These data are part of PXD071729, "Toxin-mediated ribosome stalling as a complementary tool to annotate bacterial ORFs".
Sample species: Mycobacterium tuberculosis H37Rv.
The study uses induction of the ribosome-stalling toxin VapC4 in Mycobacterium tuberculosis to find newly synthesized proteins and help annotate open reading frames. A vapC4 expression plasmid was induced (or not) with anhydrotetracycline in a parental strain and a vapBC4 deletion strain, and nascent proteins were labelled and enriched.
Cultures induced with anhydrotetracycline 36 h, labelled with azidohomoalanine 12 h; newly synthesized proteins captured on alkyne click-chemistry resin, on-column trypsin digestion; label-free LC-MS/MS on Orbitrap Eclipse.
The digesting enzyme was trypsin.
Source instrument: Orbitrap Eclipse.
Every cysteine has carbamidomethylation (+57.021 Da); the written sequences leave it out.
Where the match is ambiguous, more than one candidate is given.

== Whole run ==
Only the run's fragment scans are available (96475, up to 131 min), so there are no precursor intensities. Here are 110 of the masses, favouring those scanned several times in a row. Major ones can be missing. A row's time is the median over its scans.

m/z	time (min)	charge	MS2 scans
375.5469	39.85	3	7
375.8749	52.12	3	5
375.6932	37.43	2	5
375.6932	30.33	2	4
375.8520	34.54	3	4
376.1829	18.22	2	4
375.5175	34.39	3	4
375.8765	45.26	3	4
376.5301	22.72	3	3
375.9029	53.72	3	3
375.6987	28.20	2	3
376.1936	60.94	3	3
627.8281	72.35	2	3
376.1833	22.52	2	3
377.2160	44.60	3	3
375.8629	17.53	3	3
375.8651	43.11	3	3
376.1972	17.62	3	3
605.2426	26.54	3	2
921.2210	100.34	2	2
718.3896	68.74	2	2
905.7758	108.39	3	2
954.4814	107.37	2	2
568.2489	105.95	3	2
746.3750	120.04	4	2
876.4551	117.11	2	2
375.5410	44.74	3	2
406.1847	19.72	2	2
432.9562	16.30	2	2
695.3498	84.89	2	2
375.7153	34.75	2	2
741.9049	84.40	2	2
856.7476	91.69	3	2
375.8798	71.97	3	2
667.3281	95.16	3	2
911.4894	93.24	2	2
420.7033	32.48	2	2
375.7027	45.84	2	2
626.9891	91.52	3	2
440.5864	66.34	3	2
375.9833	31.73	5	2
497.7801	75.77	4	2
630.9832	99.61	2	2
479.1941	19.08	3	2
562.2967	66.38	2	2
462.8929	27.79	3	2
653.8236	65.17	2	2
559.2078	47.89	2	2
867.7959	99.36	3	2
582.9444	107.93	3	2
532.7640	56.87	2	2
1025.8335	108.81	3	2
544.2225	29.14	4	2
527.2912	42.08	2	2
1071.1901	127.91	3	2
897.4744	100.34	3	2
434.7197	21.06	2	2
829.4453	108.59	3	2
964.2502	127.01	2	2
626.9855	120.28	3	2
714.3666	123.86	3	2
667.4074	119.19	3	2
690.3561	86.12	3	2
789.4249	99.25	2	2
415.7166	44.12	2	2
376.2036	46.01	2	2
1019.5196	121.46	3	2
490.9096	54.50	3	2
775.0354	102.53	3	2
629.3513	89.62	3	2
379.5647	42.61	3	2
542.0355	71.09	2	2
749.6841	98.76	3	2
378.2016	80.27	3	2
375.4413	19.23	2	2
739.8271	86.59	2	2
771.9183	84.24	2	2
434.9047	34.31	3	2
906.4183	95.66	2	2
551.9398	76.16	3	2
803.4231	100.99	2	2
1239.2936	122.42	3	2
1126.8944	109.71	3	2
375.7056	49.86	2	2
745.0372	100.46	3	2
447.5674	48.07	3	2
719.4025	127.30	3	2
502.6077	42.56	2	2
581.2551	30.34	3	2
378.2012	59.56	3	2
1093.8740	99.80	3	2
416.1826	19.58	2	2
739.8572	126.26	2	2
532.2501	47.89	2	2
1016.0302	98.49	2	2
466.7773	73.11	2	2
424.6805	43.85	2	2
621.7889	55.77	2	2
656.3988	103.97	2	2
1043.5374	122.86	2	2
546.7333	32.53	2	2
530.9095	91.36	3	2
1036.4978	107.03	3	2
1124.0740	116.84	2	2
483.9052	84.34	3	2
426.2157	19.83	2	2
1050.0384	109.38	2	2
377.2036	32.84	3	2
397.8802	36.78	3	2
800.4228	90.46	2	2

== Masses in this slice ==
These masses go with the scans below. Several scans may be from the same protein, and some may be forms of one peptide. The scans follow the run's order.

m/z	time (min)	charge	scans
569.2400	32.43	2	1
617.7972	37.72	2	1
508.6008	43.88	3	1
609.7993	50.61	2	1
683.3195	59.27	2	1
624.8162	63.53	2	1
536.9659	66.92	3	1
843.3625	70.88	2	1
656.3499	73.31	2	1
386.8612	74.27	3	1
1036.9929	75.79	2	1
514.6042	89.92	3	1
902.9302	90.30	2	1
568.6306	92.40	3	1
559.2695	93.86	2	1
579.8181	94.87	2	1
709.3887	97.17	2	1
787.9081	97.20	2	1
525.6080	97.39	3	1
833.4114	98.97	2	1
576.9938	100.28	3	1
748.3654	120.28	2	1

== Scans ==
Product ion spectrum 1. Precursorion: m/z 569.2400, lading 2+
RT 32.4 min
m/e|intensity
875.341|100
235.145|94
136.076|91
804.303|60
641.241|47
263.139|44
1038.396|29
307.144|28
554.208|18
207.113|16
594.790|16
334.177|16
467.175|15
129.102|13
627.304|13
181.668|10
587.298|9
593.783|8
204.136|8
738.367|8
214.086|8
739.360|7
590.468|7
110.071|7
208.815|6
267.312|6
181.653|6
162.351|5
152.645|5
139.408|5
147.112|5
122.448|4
Labelled peaks:
| m/z | ion |
|---|---|
| 147.112 | y_1 +K |
| 307.144 | y_2 +C |
| 467.175 | y_3 +C |
| 554.208 | y_4 +S |
| 641.241 | y_5 +S |
| 804.303 | y_6 +Y |
| 875.341 | y_7 +A |
| 1038.396 | y_8 +Y |
| 263.139 | b_2 +VY |
| 334.177 | b_3 +A |
| 129.102 | y_1-H2O |
| 235.145 | a_2 |
| 136.076 | Y immonium |
Suggested sequence: VYAYSSCCK, 0.99
From: Secreted protein (Rv1006, O05592)

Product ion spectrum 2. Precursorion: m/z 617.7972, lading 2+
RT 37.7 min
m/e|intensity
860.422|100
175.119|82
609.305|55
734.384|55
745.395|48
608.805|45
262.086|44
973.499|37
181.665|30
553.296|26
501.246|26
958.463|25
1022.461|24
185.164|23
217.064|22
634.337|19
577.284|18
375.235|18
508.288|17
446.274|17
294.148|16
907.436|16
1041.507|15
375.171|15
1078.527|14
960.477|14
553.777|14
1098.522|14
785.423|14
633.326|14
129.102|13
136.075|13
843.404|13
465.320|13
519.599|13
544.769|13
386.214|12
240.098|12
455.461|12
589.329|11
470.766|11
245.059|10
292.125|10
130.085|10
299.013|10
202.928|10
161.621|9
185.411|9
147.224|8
Labelled peaks:
| m/z | ion |
|---|---|
| 175.119 | y_1 +R |
| 375.235 | y_3 +SI |
| 446.274 | y_4 +A |
| 745.395 | y_7 +GNQ |
| 860.422 | y_8 +D |
| 973.499 | y_9 +L |
| 262.086 | b_2 +M(ox)N |
| 375.171 | b_3 +L |
| 245.059 | b_2-NH3 |
Suggested sequence: M(ox)NLDGNQASIR, 0.99
From: Protein Rv1367c (Rv1367c, P9WLZ3)

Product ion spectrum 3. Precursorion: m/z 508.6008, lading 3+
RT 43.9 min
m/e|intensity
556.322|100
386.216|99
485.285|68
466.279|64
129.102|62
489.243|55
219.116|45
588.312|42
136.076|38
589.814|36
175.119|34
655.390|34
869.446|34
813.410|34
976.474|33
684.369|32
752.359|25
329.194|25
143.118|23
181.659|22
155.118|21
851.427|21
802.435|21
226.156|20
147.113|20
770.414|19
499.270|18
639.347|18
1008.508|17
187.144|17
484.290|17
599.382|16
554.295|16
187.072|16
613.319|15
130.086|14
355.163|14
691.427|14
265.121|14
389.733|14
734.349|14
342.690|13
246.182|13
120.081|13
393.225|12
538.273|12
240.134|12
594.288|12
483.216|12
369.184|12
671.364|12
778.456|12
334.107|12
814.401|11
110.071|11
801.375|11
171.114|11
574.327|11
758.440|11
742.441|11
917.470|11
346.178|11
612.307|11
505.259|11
Labelled peaks:
| m/z | ion |
|---|---|
| 175.119 | y_1 +R |
| 466.279 | y_4 +PPP |
| 691.427 | y_6 +PK |
| 778.456 | y_7 +S |
| 389.733 | y_7²⁺ |
| 1008.508 | y_9 +DD |
| 554.295 | y_10²⁺ +V |
| 589.814 | y_11²⁺ +A |
| 639.347 | y_12²⁺ +V |
| 346.178 | b_3 +M(ox)VV |
| 219.116 | a_2 |
Suggested sequence: M(ox)VVAVDDSPKPPPR, 0.99
From: 6-phosphogluconolactonase (pgl, P9WQP5)

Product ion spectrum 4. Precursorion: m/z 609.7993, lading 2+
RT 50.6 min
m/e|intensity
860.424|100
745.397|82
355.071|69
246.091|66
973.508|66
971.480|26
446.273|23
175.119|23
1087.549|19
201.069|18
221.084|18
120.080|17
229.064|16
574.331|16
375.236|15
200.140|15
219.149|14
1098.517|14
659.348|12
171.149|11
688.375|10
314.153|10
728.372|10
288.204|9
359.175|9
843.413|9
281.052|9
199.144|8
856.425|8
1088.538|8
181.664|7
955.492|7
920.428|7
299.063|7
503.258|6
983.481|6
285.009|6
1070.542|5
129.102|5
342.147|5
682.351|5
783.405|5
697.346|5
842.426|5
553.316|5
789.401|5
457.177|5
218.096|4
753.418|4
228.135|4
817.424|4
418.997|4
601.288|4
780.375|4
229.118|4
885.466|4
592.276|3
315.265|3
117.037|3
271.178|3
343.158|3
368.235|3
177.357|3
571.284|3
Against scan 2, the neutral mass is about 16.00 Da lighter. Shared peaks include that scan's y_1, y_3, y_4, y_7, y_8 and y_9. Moved by the same mass: that scan's b_2 to 246.091, b_3 to 359.175.
Labelled peaks:
| m/z | ion |
|---|---|
| 175.119 | y_1 +R |
| 288.204 | y_2 +I |
| 375.236 | y_3 +S |
| 446.273 | y_4 +A |
| 574.331 | y_5 +Q |
| 688.375 | y_6 +N |
| 745.397 | y_7 +G |
| 860.424 | y_8 +D |
| 973.508 | y_9 +L |
| 1087.549 | y_10 +N |
| 246.091 | b_2 +MN |
| 359.175 | b_3 +L |
| 271.178 | y_2-NH3 |
| 728.372 | y_7-NH3 |
| 955.492 | y_9-H2O |
| 229.064 | b_2-NH3 |
| 342.147 | b_3-NH3 |
| 457.177 | b_4-NH3 |
| 218.096 | a_2 |
| 601.288 | p-NH3²⁺ |
| 200.140 | int. NL-CO |
| 228.135 | int. NL |
| 229.118 | int. LD |
Suggested sequence: MNLDGNQASIR, 0.99
From: Protein Rv1367c (Rv1367c, P9WLZ3)

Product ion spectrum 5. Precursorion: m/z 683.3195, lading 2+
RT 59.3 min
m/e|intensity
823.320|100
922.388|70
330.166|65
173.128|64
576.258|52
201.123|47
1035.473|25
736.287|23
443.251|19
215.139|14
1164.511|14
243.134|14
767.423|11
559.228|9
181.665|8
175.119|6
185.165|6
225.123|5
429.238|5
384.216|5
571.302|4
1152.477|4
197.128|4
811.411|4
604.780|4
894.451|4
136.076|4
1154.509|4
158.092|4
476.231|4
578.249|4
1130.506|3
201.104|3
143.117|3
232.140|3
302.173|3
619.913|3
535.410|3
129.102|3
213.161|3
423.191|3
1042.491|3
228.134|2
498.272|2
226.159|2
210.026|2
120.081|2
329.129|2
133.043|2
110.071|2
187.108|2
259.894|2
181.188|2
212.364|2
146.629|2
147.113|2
Labelled peaks: -
Suggested sequence: unknown
A peptide near this m/z would explain some peaks: SLEIVSCPSCGR (2+, m/z 682.82): y_1 175.119, b_2 201.123, y_2 232.140, b_3 330.166, b_4 443.251, y_5 576.258, y_6 736.287, y_7 823.320, y_8 922.388, y_9 1035.473, y_10 1164.511

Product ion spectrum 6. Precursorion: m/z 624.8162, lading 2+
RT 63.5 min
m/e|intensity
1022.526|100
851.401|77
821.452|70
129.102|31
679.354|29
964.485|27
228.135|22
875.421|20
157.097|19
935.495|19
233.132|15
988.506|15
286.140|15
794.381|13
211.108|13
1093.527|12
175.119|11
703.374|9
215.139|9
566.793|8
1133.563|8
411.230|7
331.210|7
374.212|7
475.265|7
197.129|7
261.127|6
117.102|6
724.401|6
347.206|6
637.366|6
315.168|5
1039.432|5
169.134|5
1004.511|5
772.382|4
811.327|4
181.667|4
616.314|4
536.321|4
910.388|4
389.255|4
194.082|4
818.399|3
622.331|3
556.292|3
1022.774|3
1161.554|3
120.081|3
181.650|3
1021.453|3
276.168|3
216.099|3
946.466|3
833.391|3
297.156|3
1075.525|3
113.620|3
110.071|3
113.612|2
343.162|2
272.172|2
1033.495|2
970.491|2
Labelled peaks:
| m/z | ion |
|---|---|
| 175.119 | y_1 +R |
| 331.210 | y_3 +GV |
| 703.374 | y_7 |
| 818.399 | y_8 +D |
| 875.421 | y_9 +G |
| 988.506 | y_10 +L |
| 261.127 | b_2 +M(ox)L |
| 374.212 | b_3 +L |
| 315.168 | y_6-NH3²⁺ |
| 970.491 | y_10-H2O |
| 197.129 | b_2-CH4SO |
| 233.132 | a_2 |
Suggested sequence: M(ox)LLGDGTVDGVR, 0.90
From: Protein Rv1367c (Rv1367c, P9WLZ3)

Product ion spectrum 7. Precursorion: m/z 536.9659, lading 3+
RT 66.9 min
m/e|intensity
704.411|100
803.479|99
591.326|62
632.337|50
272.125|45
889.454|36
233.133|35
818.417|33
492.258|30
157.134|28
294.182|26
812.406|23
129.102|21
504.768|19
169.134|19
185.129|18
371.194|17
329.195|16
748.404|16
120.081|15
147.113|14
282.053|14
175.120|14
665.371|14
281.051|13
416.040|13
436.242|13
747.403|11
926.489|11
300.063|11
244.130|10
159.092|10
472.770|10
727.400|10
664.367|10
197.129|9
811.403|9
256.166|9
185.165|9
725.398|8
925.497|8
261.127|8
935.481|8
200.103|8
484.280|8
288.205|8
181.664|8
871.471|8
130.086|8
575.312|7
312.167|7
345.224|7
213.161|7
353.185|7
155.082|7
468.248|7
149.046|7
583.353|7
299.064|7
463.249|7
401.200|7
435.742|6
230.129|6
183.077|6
Labelled peaks: -
Suggested sequence: none found
A peptide near this m/z would explain some peaks: DGVVIVYGPR (2+, m/z 537.80): y_1 175.120, b_3 272.125, y_3 329.195, b_4 371.194, b_5 484.280, y_4 492.258, y_5 591.326, y_6 704.411, y_7 803.479

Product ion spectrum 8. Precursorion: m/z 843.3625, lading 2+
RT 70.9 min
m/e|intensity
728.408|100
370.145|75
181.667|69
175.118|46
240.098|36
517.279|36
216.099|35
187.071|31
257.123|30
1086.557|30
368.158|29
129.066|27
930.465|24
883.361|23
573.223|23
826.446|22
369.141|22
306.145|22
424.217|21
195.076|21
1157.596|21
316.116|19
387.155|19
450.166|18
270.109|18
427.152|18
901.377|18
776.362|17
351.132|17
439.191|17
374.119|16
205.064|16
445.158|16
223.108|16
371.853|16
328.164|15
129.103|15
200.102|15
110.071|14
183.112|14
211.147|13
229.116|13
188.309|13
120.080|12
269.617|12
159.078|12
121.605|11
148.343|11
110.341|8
Labelled peaks: -
Suggested sequence: no confident match

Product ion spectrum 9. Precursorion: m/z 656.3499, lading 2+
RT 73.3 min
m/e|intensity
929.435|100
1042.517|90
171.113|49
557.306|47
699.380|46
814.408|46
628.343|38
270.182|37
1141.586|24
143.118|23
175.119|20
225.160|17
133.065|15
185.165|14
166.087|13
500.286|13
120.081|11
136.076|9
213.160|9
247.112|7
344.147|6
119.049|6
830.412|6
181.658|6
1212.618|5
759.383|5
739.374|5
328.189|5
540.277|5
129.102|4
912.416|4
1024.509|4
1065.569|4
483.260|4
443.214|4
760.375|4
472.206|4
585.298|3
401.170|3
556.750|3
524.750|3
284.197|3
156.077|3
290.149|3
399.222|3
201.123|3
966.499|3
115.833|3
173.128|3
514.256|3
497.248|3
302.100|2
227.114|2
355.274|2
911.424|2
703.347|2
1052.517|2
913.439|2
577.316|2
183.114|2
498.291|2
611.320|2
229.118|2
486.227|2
Labelled peaks:
| m/z | ion |
|---|---|
| 175.119 | y_1 +R |
| 290.149 | y_2 +D |
| 500.286 | y_4 +PL |
| 557.306 | y_5 +G |
| 628.343 | y_6 +A |
| 699.380 | y_7 +A |
| 814.408 | y_8 +D |
| 929.435 | y_9 +D |
| 1042.517 | y_10 +L |
| 1141.586 | y_11 +V |
| 1212.618 | y_12 +A |
| 171.113 | b_2 +VA |
| 270.182 | b_3 +V |
| 498.291 | b_5 +LD |
| 483.260 | y_4-NH3 |
| 540.277 | y_5-NH3 |
| 611.320 | y_6-NH3 |
| 911.424 | y_9-H2O |
| 912.416 | y_9-NH3 |
| 1024.509 | y_10-H2O |
| 143.118 | a_2 |
| 185.165 | int. VL-CO |
| 201.123 | int. LD-CO |
| 213.160 | int. VL |
| 229.118 | int. LD |
| 284.197 | int. AVL |
| 302.100 | int. DDA |
| 328.189 | int. VLD |
| 344.147 | int. LDD |
| 399.222 | int. AVLD |
| 443.214 | int. VLDD |
Suggested sequence: VAVLDDAAGPLDR, 0.99
From: Protein Rv1367c (Rv1367c, P9WLZ3)
Probable second peptide in the scan: VM(ox)VNIIEQAAAH (2+, m/z 656.34): y_1 156.077, y_2 227.114, b_2 247.112, y_5 497.248, y_7 739.374, y_9 966.499, y_10 1065.569

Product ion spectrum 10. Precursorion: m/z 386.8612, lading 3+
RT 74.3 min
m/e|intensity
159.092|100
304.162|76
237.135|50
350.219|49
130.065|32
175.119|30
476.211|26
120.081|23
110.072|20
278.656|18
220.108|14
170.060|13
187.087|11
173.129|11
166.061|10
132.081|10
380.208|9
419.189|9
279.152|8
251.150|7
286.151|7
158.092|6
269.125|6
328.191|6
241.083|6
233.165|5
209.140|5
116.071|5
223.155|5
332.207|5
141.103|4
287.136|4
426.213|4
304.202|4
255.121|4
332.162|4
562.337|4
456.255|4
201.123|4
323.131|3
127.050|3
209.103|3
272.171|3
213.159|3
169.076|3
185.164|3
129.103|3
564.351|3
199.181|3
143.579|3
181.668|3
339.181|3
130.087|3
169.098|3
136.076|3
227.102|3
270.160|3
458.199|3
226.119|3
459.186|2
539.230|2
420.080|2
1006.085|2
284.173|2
Labelled peaks:
| m/z | ion |
|---|---|
| 175.119 | y_1 +R |
| 304.162 | y_2 +E |
| 419.189 | y_3 +D |
| 476.211 | y_4 +G |
| 237.135 | b_2 +VH |
| 350.219 | b_3 +L |
| 158.092 | y_1-NH3 |
| 286.151 | y_2-H2O |
| 287.136 | y_2-NH3 |
| 143.579 | y_2-H2O²⁺ |
| 458.199 | y_4-H2O |
| 459.186 | y_4-NH3 |
| 332.207 | b_3-H2O |
| 209.140 | a_2 |
| 223.155 | int. HL-CO |
| 251.150 | int. HL |
| 110.072 | H immonium |
| 120.081 | F immonium |
| 159.092 | W immonium |
Suggested sequence: VHLFWGDER, 0.99
From: 6-phosphogluconolactonase (pgl, P9WQP5)

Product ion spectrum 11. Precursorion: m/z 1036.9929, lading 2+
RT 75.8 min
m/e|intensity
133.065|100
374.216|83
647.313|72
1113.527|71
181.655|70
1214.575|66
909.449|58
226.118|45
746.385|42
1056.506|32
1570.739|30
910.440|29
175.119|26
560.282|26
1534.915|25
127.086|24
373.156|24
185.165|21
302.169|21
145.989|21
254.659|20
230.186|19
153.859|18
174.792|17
Labelled peaks:
| m/z | ion |
|---|---|
| 175.119 | y_1 +R |
| 374.216 | y_3 +AQ |
| 560.282 | y_5 +AD |
| 647.313 | y_6 +S |
| 746.385 | y_7 +V |
| 909.449 | y_8 +Y |
| 1056.506 | y_9 +F |
| 1113.527 | y_10 +G |
| 1214.575 | y_11 +T |
| 185.165 | a_2 |
| 226.118 | int. GPA |
| 373.156 | int. PAGM(ox) |
Suggested sequence: VLGPAGM(ox)TDTGFYVSADAQR at M+1, 0.90
From: Protein Rv1367c (Rv1367c, P9WLZ3)

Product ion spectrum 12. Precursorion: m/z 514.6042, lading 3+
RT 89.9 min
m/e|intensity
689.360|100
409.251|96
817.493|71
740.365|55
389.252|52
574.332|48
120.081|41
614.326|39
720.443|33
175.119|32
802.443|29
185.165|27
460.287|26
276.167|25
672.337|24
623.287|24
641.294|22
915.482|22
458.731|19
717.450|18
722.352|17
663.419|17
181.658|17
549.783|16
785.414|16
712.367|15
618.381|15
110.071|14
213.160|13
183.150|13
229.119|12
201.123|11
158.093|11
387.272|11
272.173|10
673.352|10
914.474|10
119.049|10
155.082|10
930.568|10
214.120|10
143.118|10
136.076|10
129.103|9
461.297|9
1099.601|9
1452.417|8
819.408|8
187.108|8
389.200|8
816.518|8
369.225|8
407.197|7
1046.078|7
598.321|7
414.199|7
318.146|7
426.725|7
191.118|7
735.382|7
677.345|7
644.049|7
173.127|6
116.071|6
Labelled peaks:
| m/z | ion |
|---|---|
| 175.119 | y_1 +R |
| 276.167 | y_2 +T |
| 389.252 | y_3 +L |
| 460.287 | y_4 +A |
| 574.332 | y_5 +N |
| 689.360 | y_6 +D |
| 802.443 | y_7 +I |
| 407.197 | b_3 +KYD |
| 641.294 | b_5 +FS |
| 740.365 | b_6 +V |
| 158.093 | y_1-NH3 |
| 672.337 | y_6-NH3 |
| 785.414 | y_7-NH3 |
| 623.287 | b_5-H2O |
| 722.352 | b_6-H2O |
| 712.367 | a_6 |
| 185.165 | int. VI-CO |
| 187.108 | int. SV |
| 201.123 | int. ID-CO |
| 213.160 | int. VI |
| 229.119 | int. ID |
| 414.199 | int. IDNA |
| 120.081 | F immonium |
| 136.076 | Y immonium |
Suggested sequence: KYDFSVIDNALTR, 0.99
From: Secreted protein (Rv1006, O05592)

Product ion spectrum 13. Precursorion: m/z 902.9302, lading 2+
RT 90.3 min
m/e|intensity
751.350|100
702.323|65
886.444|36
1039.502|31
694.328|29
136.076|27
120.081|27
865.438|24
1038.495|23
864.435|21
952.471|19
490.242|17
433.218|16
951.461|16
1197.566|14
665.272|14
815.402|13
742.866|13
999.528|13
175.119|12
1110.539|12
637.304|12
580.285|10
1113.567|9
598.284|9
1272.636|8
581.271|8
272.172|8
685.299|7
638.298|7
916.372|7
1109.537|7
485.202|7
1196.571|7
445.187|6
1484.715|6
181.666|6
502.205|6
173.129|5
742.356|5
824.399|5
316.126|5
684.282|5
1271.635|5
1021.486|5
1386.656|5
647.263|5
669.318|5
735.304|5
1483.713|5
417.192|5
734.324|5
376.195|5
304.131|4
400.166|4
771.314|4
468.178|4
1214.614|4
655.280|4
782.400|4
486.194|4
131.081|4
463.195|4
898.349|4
Labelled peaks:
| m/z | ion |
|---|---|
| 175.119 | y_1 +R |
| 490.242 | y_3 +WE |
| 702.323 | y_5 +PD |
| 815.402 | y_6 +I |
| 886.444 | y_7 +A |
| 999.528 | y_8 +I |
| 1113.567 | y_9 +N |
| 1214.614 | y_10 +T |
| 1271.635 | y_11 +G |
| 1386.656 | y_12 +D |
| 1483.713 | y_13 +P |
| 742.356 | y_13²⁺ |
| 685.299 | y_5-NH3 |
| 304.131 | b_3-H2O |
| 131.081 | a_2 |
| 485.202 | int. PDGTN |
| 598.284 | int. PDGTNI |
| 136.076 | Y immonium |
| 1272.636 | y_11 iso1 |
| 1484.715 | y_13 iso1 |
Suggested sequence: ASYPDGTNIAIPDWER, 0.99
From: Secreted protein (Rv1006, O05592)
Probable second peptide in the scan: GGGGSFGYSYGGGSGGGFSASSLGGGFGGGSR (3+, m/z 902.39): b_5 316.126, y_4 376.195, y_5 433.218, b_6 463.195, y_6 580.285, y_7 637.304, y_8 694.328, y_9 751.350, y_10 864.435, y_11 951.461, y_12 1038.495, y_13 1109.537

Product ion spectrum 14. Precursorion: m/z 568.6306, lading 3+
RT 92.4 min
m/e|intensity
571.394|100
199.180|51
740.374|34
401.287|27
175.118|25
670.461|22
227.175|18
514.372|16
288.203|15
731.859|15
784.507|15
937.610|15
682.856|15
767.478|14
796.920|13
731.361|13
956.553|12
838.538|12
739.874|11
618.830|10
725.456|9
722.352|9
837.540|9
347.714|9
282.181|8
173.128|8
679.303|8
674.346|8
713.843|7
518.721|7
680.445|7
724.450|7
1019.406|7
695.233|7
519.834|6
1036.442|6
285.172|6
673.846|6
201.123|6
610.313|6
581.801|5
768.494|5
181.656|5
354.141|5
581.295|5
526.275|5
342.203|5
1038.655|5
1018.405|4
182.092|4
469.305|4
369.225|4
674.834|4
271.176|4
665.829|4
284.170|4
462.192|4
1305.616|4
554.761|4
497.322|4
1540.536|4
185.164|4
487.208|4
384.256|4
Labelled peaks: -
Suggested sequence: none found

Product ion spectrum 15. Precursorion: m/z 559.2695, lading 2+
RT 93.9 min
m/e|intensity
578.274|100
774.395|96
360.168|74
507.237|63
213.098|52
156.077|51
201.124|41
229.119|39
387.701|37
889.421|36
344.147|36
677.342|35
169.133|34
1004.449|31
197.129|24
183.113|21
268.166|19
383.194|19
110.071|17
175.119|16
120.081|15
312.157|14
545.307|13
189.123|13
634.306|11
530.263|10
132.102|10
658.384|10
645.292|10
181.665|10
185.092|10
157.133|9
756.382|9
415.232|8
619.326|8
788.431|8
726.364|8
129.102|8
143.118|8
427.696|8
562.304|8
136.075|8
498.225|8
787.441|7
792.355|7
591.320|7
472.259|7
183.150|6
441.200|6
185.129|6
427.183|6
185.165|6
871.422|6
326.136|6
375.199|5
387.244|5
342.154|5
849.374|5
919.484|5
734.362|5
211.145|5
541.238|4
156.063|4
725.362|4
Labelled peaks:
| m/z | ion |
|---|---|
| 175.119 | y_1 +R |
| 774.395 | y_7 |
| 387.701 | y_7²⁺ |
| 889.421 | y_8 +D |
| 229.119 | b_2 +DI |
| 344.147 | b_3 +D |
| 326.136 | b_3-H2O |
| 201.124 | a_2 |
Suggested sequence: DIDAGVPM(ox)QR, 0.85
From: Protein Rv1367c (Rv1367c, P9WLZ3)

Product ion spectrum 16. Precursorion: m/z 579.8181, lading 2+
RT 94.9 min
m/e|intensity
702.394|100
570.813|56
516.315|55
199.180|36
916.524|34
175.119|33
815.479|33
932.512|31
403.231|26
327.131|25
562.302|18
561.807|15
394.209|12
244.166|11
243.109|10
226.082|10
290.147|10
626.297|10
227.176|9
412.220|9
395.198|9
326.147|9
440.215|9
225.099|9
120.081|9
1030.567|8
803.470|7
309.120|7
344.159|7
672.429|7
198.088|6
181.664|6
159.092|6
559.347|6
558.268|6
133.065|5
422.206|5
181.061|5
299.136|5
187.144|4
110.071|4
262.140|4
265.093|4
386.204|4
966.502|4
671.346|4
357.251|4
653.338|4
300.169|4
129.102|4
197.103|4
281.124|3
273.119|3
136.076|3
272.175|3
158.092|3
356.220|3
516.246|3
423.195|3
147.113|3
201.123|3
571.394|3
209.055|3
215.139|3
Labelled peaks:
| m/z | ion |
|---|---|
| 175.119 | y_1 +R |
| 290.147 | y_2 +D |
| 403.231 | y_3 +L |
| 516.315 | y_4 +L |
| 702.394 | y_5 +W |
| 815.479 | y_6 +L |
| 916.524 | y_7 +T |
| 1030.567 | y_8 +N |
| 243.109 | b_2 +QN |
| 344.159 | b_3 +T |
| 158.092 | y_1-NH3 |
| 273.119 | y_2-NH3 |
| 386.204 | y_3-NH3 |
| 225.099 | b_2-H2O |
| 226.082 | b_2-NH3 |
| 326.147 | b_3-H2O |
| 327.131 | b_3-NH3 |
| 440.215 | b_4-NH3 |
| 626.297 | b_5-NH3 |
| 966.502 | b_8-H2O |
| 570.813 | p-H2O²⁺ |
| 187.144 | int. TL-CO |
| 215.139 | int. TL |
| 272.175 | int. LW-CO |
| 300.169 | int. LW |
| 159.092 | W immonium |
Suggested sequence: QNTLWLLDR, 0.99
From: 6-phosphogluconolactonase (pgl, P9WQP5)
Probable second peptide in the scan: LIEMLTTLPK (2+, m/z 579.84): y_1 147.113, b_2 227.176, y_2 244.166, b_3 356.220, y_3 357.251, y_5 559.347, y_6 672.429, y_7 803.470, y_8 932.512

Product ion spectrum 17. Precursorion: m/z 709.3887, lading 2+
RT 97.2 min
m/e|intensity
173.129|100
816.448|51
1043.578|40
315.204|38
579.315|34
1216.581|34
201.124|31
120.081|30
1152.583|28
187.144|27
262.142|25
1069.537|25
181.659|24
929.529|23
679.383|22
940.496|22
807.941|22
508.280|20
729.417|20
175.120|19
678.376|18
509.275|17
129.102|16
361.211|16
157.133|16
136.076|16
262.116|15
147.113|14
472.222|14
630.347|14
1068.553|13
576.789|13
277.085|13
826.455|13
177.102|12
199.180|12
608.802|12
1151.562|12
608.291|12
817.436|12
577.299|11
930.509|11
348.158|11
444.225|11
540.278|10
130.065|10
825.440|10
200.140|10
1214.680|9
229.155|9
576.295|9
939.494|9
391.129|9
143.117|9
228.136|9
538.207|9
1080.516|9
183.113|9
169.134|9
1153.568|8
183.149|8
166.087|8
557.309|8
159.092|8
Labelled peaks:
| m/z | ion |
|---|---|
| 147.113 | y_1 +K |
| 315.204 | y_3 +PA |
| 630.347 | y_6 +VTD |
| 729.417 | y_7 +V |
| 816.448 | y_8 +S |
| 929.529 | y_9 +L |
| 1043.578 | y_10 +N |
| 262.116 | b_3 +GFG |
| 129.102 | y_1-H2O |
| 200.140 | y_2-H2O |
| 201.124 | y_2-NH3 |
| 472.222 | b_5-NH3 |
| 177.102 | a_2 |
| 120.081 | F immonium |
Suggested sequence: GFGLNLSVVTDPAK, 0.99
From: Protein Rv1367c (Rv1367c, P9WLZ3)
Probable second peptide in the scan: TVM(ox)ENFVAFVDK (2+, m/z 708.35): y_2 262.142, b_3 348.158, y_3 361.211, y_4 508.280, y_5 579.315, y_8 939.494

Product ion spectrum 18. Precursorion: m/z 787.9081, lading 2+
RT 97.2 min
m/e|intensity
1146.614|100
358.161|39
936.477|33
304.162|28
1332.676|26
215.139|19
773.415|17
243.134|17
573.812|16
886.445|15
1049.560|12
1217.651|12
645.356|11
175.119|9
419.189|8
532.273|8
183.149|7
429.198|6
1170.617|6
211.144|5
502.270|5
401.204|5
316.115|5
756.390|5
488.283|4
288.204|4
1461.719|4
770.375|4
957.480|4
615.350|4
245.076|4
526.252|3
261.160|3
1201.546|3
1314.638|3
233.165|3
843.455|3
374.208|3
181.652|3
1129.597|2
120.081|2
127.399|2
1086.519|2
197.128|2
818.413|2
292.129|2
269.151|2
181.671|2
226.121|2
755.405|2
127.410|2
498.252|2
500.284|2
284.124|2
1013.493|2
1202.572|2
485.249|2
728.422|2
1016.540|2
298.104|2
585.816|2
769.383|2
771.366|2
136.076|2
Labelled peaks:
| m/z | ion |
|---|---|
| 175.119 | y_1 +R |
| 304.162 | y_2 +E |
| 419.189 | y_3 +D |
| 532.273 | y_4 +I |
| 645.356 | y_5 +I |
| 773.415 | y_6 +Q |
| 936.477 | y_7 +Y |
| 1049.560 | y_8 +L |
| 1146.614 | y_9 +P |
| 573.812 | y_9²⁺ |
| 1217.651 | y_10 +A |
| 1332.676 | y_11 +D |
| 1461.719 | y_12 +E |
| 243.134 | b_2 +IE |
| 358.161 | b_3 +D |
| 429.198 | b_4 +A |
| 526.252 | b_5 +P |
| 755.405 | y_6-H2O |
| 756.390 | y_6-NH3 |
| 1129.597 | y_9-NH3 |
| 215.139 | a_2 |
| 401.204 | a_4 |
| 183.149 | int. PL-CO |
| 211.144 | int. PL |
| 245.076 | int. ED |
| 284.124 | int. DAP |
| 292.129 | int. YQ |
| 298.104 | int. EDA-H2O |
| 316.115 | int. EDA |
| 374.208 | int. PLY |
| 502.270 | int. PLYQ |
| 615.350 | int. PLYQI |
| 136.076 | Y immonium |
Suggested sequence: IEDAPLYQIIDER, 0.99
From: Protein Rv1367c (Rv1367c, P9WLZ3)

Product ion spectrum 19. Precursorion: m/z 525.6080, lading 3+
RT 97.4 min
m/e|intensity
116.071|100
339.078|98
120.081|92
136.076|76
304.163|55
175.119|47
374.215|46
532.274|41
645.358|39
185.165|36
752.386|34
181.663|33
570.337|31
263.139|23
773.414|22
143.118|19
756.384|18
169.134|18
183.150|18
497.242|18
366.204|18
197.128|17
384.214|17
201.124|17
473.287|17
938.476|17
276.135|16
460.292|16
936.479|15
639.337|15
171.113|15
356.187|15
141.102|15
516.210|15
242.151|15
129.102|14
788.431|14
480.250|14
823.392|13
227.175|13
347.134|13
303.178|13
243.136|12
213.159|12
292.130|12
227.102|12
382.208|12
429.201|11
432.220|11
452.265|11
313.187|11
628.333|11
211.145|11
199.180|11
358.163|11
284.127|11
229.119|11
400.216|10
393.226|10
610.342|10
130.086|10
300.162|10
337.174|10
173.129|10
The same neutral mass as scan 18, at another charge and at about the same time. The peaks in common include scan 18's b_3, b_4, y_1, y_2, y_4, y_5, y_6 and y_7.
Labelled peaks:
| m/z | ion |
|---|---|
| 175.119 | y_1 +R |
| 304.163 | y_2 +E |
| 532.274 | y_4 +ID |
| 645.358 | y_5 +I |
| 773.414 | y_6 +Q |
| 936.479 | y_7 +Y |
| 243.136 | b_2 +IE |
| 358.163 | b_3 +D |
| 429.201 | b_4 +A |
| 639.337 | b_6 +PL |
| 628.333 | y_5-NH3 |
| 756.384 | y_6-NH3 |
| 284.127 | int. DAP |
| 136.076 | Y immonium |
Suggested sequence: IEDAPLYQIIDER, 0.99
From: Protein Rv1367c (Rv1367c, P9WLZ3)

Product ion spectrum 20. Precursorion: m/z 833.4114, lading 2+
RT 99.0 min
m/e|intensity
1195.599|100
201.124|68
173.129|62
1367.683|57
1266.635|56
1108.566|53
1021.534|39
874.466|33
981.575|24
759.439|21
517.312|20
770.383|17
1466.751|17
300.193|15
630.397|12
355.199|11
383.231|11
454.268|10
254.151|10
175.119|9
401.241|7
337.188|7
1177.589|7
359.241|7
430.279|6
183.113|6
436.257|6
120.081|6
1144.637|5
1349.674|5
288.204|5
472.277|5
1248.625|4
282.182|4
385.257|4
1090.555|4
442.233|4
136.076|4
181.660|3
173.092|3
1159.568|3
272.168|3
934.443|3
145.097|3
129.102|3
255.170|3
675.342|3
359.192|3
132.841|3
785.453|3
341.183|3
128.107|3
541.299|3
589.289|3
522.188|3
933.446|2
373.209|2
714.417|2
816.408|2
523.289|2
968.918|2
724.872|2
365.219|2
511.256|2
Labelled peaks:
| m/z | ion |
|---|---|
| 175.119 | y_1 +R |
| 385.257 | y_3 +IP |
| 714.417 | y_6 +TLD |
| 785.453 | y_7 +A |
| 981.575 | y_9 +PV |
| 1144.637 | y_10 +Y |
| 522.188 | b_5 |
| 120.081 | F immonium |
| 136.076 | Y immonium |
Suggested sequence: DDSGFYPVATLDIPR, 0.90
From: Secreted protein (Rv1006, O05592)
Probable second peptide in the scan: TVVTASSFDELSAALR (2+, m/z 833.94): b_2 201.124, y_2 288.204, b_3 300.193, y_3 359.241, b_4 401.241, y_4 430.279, b_5 472.277, y_5 517.312, y_6 630.397, y_7 759.439, y_8 874.466, y_9 1021.534, y_10 1108.566, y_11 1195.599, y_12 1266.635, y_13 1367.683, y_14 1466.751

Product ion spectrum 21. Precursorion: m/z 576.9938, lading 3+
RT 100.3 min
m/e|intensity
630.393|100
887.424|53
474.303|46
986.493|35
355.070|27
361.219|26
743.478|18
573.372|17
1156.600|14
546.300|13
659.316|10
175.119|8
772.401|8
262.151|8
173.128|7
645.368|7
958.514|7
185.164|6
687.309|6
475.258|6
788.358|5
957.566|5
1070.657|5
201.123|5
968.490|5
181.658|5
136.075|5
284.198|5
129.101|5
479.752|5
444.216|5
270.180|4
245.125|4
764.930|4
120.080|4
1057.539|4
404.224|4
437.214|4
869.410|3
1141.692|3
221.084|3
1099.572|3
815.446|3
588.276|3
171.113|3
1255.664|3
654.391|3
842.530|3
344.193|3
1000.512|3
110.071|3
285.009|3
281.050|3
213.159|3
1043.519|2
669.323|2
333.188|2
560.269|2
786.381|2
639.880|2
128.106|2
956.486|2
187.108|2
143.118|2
Labelled peaks:
| m/z | ion |
|---|---|
| 175.119 | y_1 +R |
| 262.151 | y_2 +S |
| 361.219 | y_3 +V |
| 474.303 | y_4 +I |
| 573.372 | y_5 +V |
| 630.393 | y_6 +G |
| 743.478 | y_7 +L |
| 957.566 | y_9 +DV |
| 1070.657 | y_10 +I |
| 1141.692 | y_11 +A |
| 639.880 | y_12²⁺ +H |
| 764.930 | y_14²⁺ +YS |
| 815.446 | y_15²⁺ +T |
| 201.123 | b_2 +VT |
| 588.276 | b_5 +YSH |
| 659.316 | b_6 +A |
| 772.401 | b_7 +I |
| 887.424 | b_8 +D |
| 444.216 | b_8²⁺ |
| 986.493 | b_9 +V |
| 1099.572 | b_10 +L |
| 1156.600 | b_11 +G |
| 1255.664 | b_12 +V |
| 245.125 | y_2-NH3 |
| 344.193 | y_3-NH3 |
| 869.410 | b_8-H2O |
| 968.490 | b_9-H2O |
| 173.128 | a_2 |
| 143.118 | int. LG-CO |
| 171.113 | int. LG |
| 185.164 | int. VL-CO |
| 187.108 | int. VS |
| 213.159 | int. VL |
| 270.180 | int. VLG |
| 437.214 | int. HAID |
| 110.071 | H immonium |
| 136.075 | Y immonium |
Suggested sequence: VTYSHAIDVLGVIVSR, 0.99
From: Protein Rv1367c (Rv1367c, P9WLZ3)

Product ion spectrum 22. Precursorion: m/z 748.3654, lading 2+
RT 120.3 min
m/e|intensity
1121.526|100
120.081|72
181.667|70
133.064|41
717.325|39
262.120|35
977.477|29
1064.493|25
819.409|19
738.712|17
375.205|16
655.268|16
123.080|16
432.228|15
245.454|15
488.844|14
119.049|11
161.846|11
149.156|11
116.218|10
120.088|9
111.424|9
Labelled peaks:
| m/z | ion |
|---|---|
| 375.205 | y_3 +EAR |
| 432.228 | y_4 +G |
| 1064.493 | b_9 |
| 1121.526 | b_10 +G |
Suggested sequence: HVQERDVEAGEAR, 0.60
From: Uncharacterized protein (ERS007720_04829, A0A655JT07), if the peptide is right

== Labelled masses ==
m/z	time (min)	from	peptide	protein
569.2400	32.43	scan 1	VYAYSSCCK	Secreted protein (O05592)
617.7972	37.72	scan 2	M(ox)NLDGNQASIR	Rv1367c
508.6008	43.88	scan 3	M(ox)VVAVDDSPKPPPR	pgl
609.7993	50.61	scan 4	MNLDGNQASIR	Rv1367c
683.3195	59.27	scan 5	unknown	-
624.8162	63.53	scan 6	M(ox)LLGDGTVDGVR	Rv1367c
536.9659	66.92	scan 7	unknown	-
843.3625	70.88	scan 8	unknown	-
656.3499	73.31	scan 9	VAVLDDAAGPLDR	Rv1367c
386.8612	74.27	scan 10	VHLFWGDER	pgl
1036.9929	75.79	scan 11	VLGPAGM(ox)TDTGFYVSADAQR at M+1	Rv1367c
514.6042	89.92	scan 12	KYDFSVIDNALTR	Secreted protein (O05592)
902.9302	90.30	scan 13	ASYPDGTNIAIPDWER	Secreted protein (O05592)
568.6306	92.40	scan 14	unknown	-
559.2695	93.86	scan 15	DIDAGVPM(ox)QR	Rv1367c
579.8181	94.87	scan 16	QNTLWLLDR	pgl
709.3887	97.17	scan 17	GFGLNLSVVTDPAK	Rv1367c
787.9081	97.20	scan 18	IEDAPLYQIIDER	Rv1367c
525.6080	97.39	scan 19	IEDAPLYQIIDER	Rv1367c
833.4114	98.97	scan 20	DDSGFYPVATLDIPR	Secreted protein (O05592)
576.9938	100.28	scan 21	VTYSHAIDVLGVIVSR	Rv1367c
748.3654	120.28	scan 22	HVQERDVEAGEAR (uncertain)	Uncharacterized protein (A0A655JT07), if the peptide is right

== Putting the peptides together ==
- Scans 1, 12, 13 and 20: 4 peptides of Secreted protein (Rv1006, O05592). These scans cover residues 113-125, 137-161 and 544-558 of its 567 residues.
- Scans 2, 4, 6, 9, 11, 15, 17, 18, 19 and 21: 8 peptides of Protein Rv1367c (Rv1367c, P9WLZ3). These scans cover residues 1-11, 42-51, 94-106, 169-217, 266-277 and 311-324 of its 401 residues.
- Scans 3, 10 and 16: 3 peptides of 6-phosphogluconolactonase (pgl, P9WQP5). These scans cover residues 65-73, 169-182 and 231-239 of its 247 residues.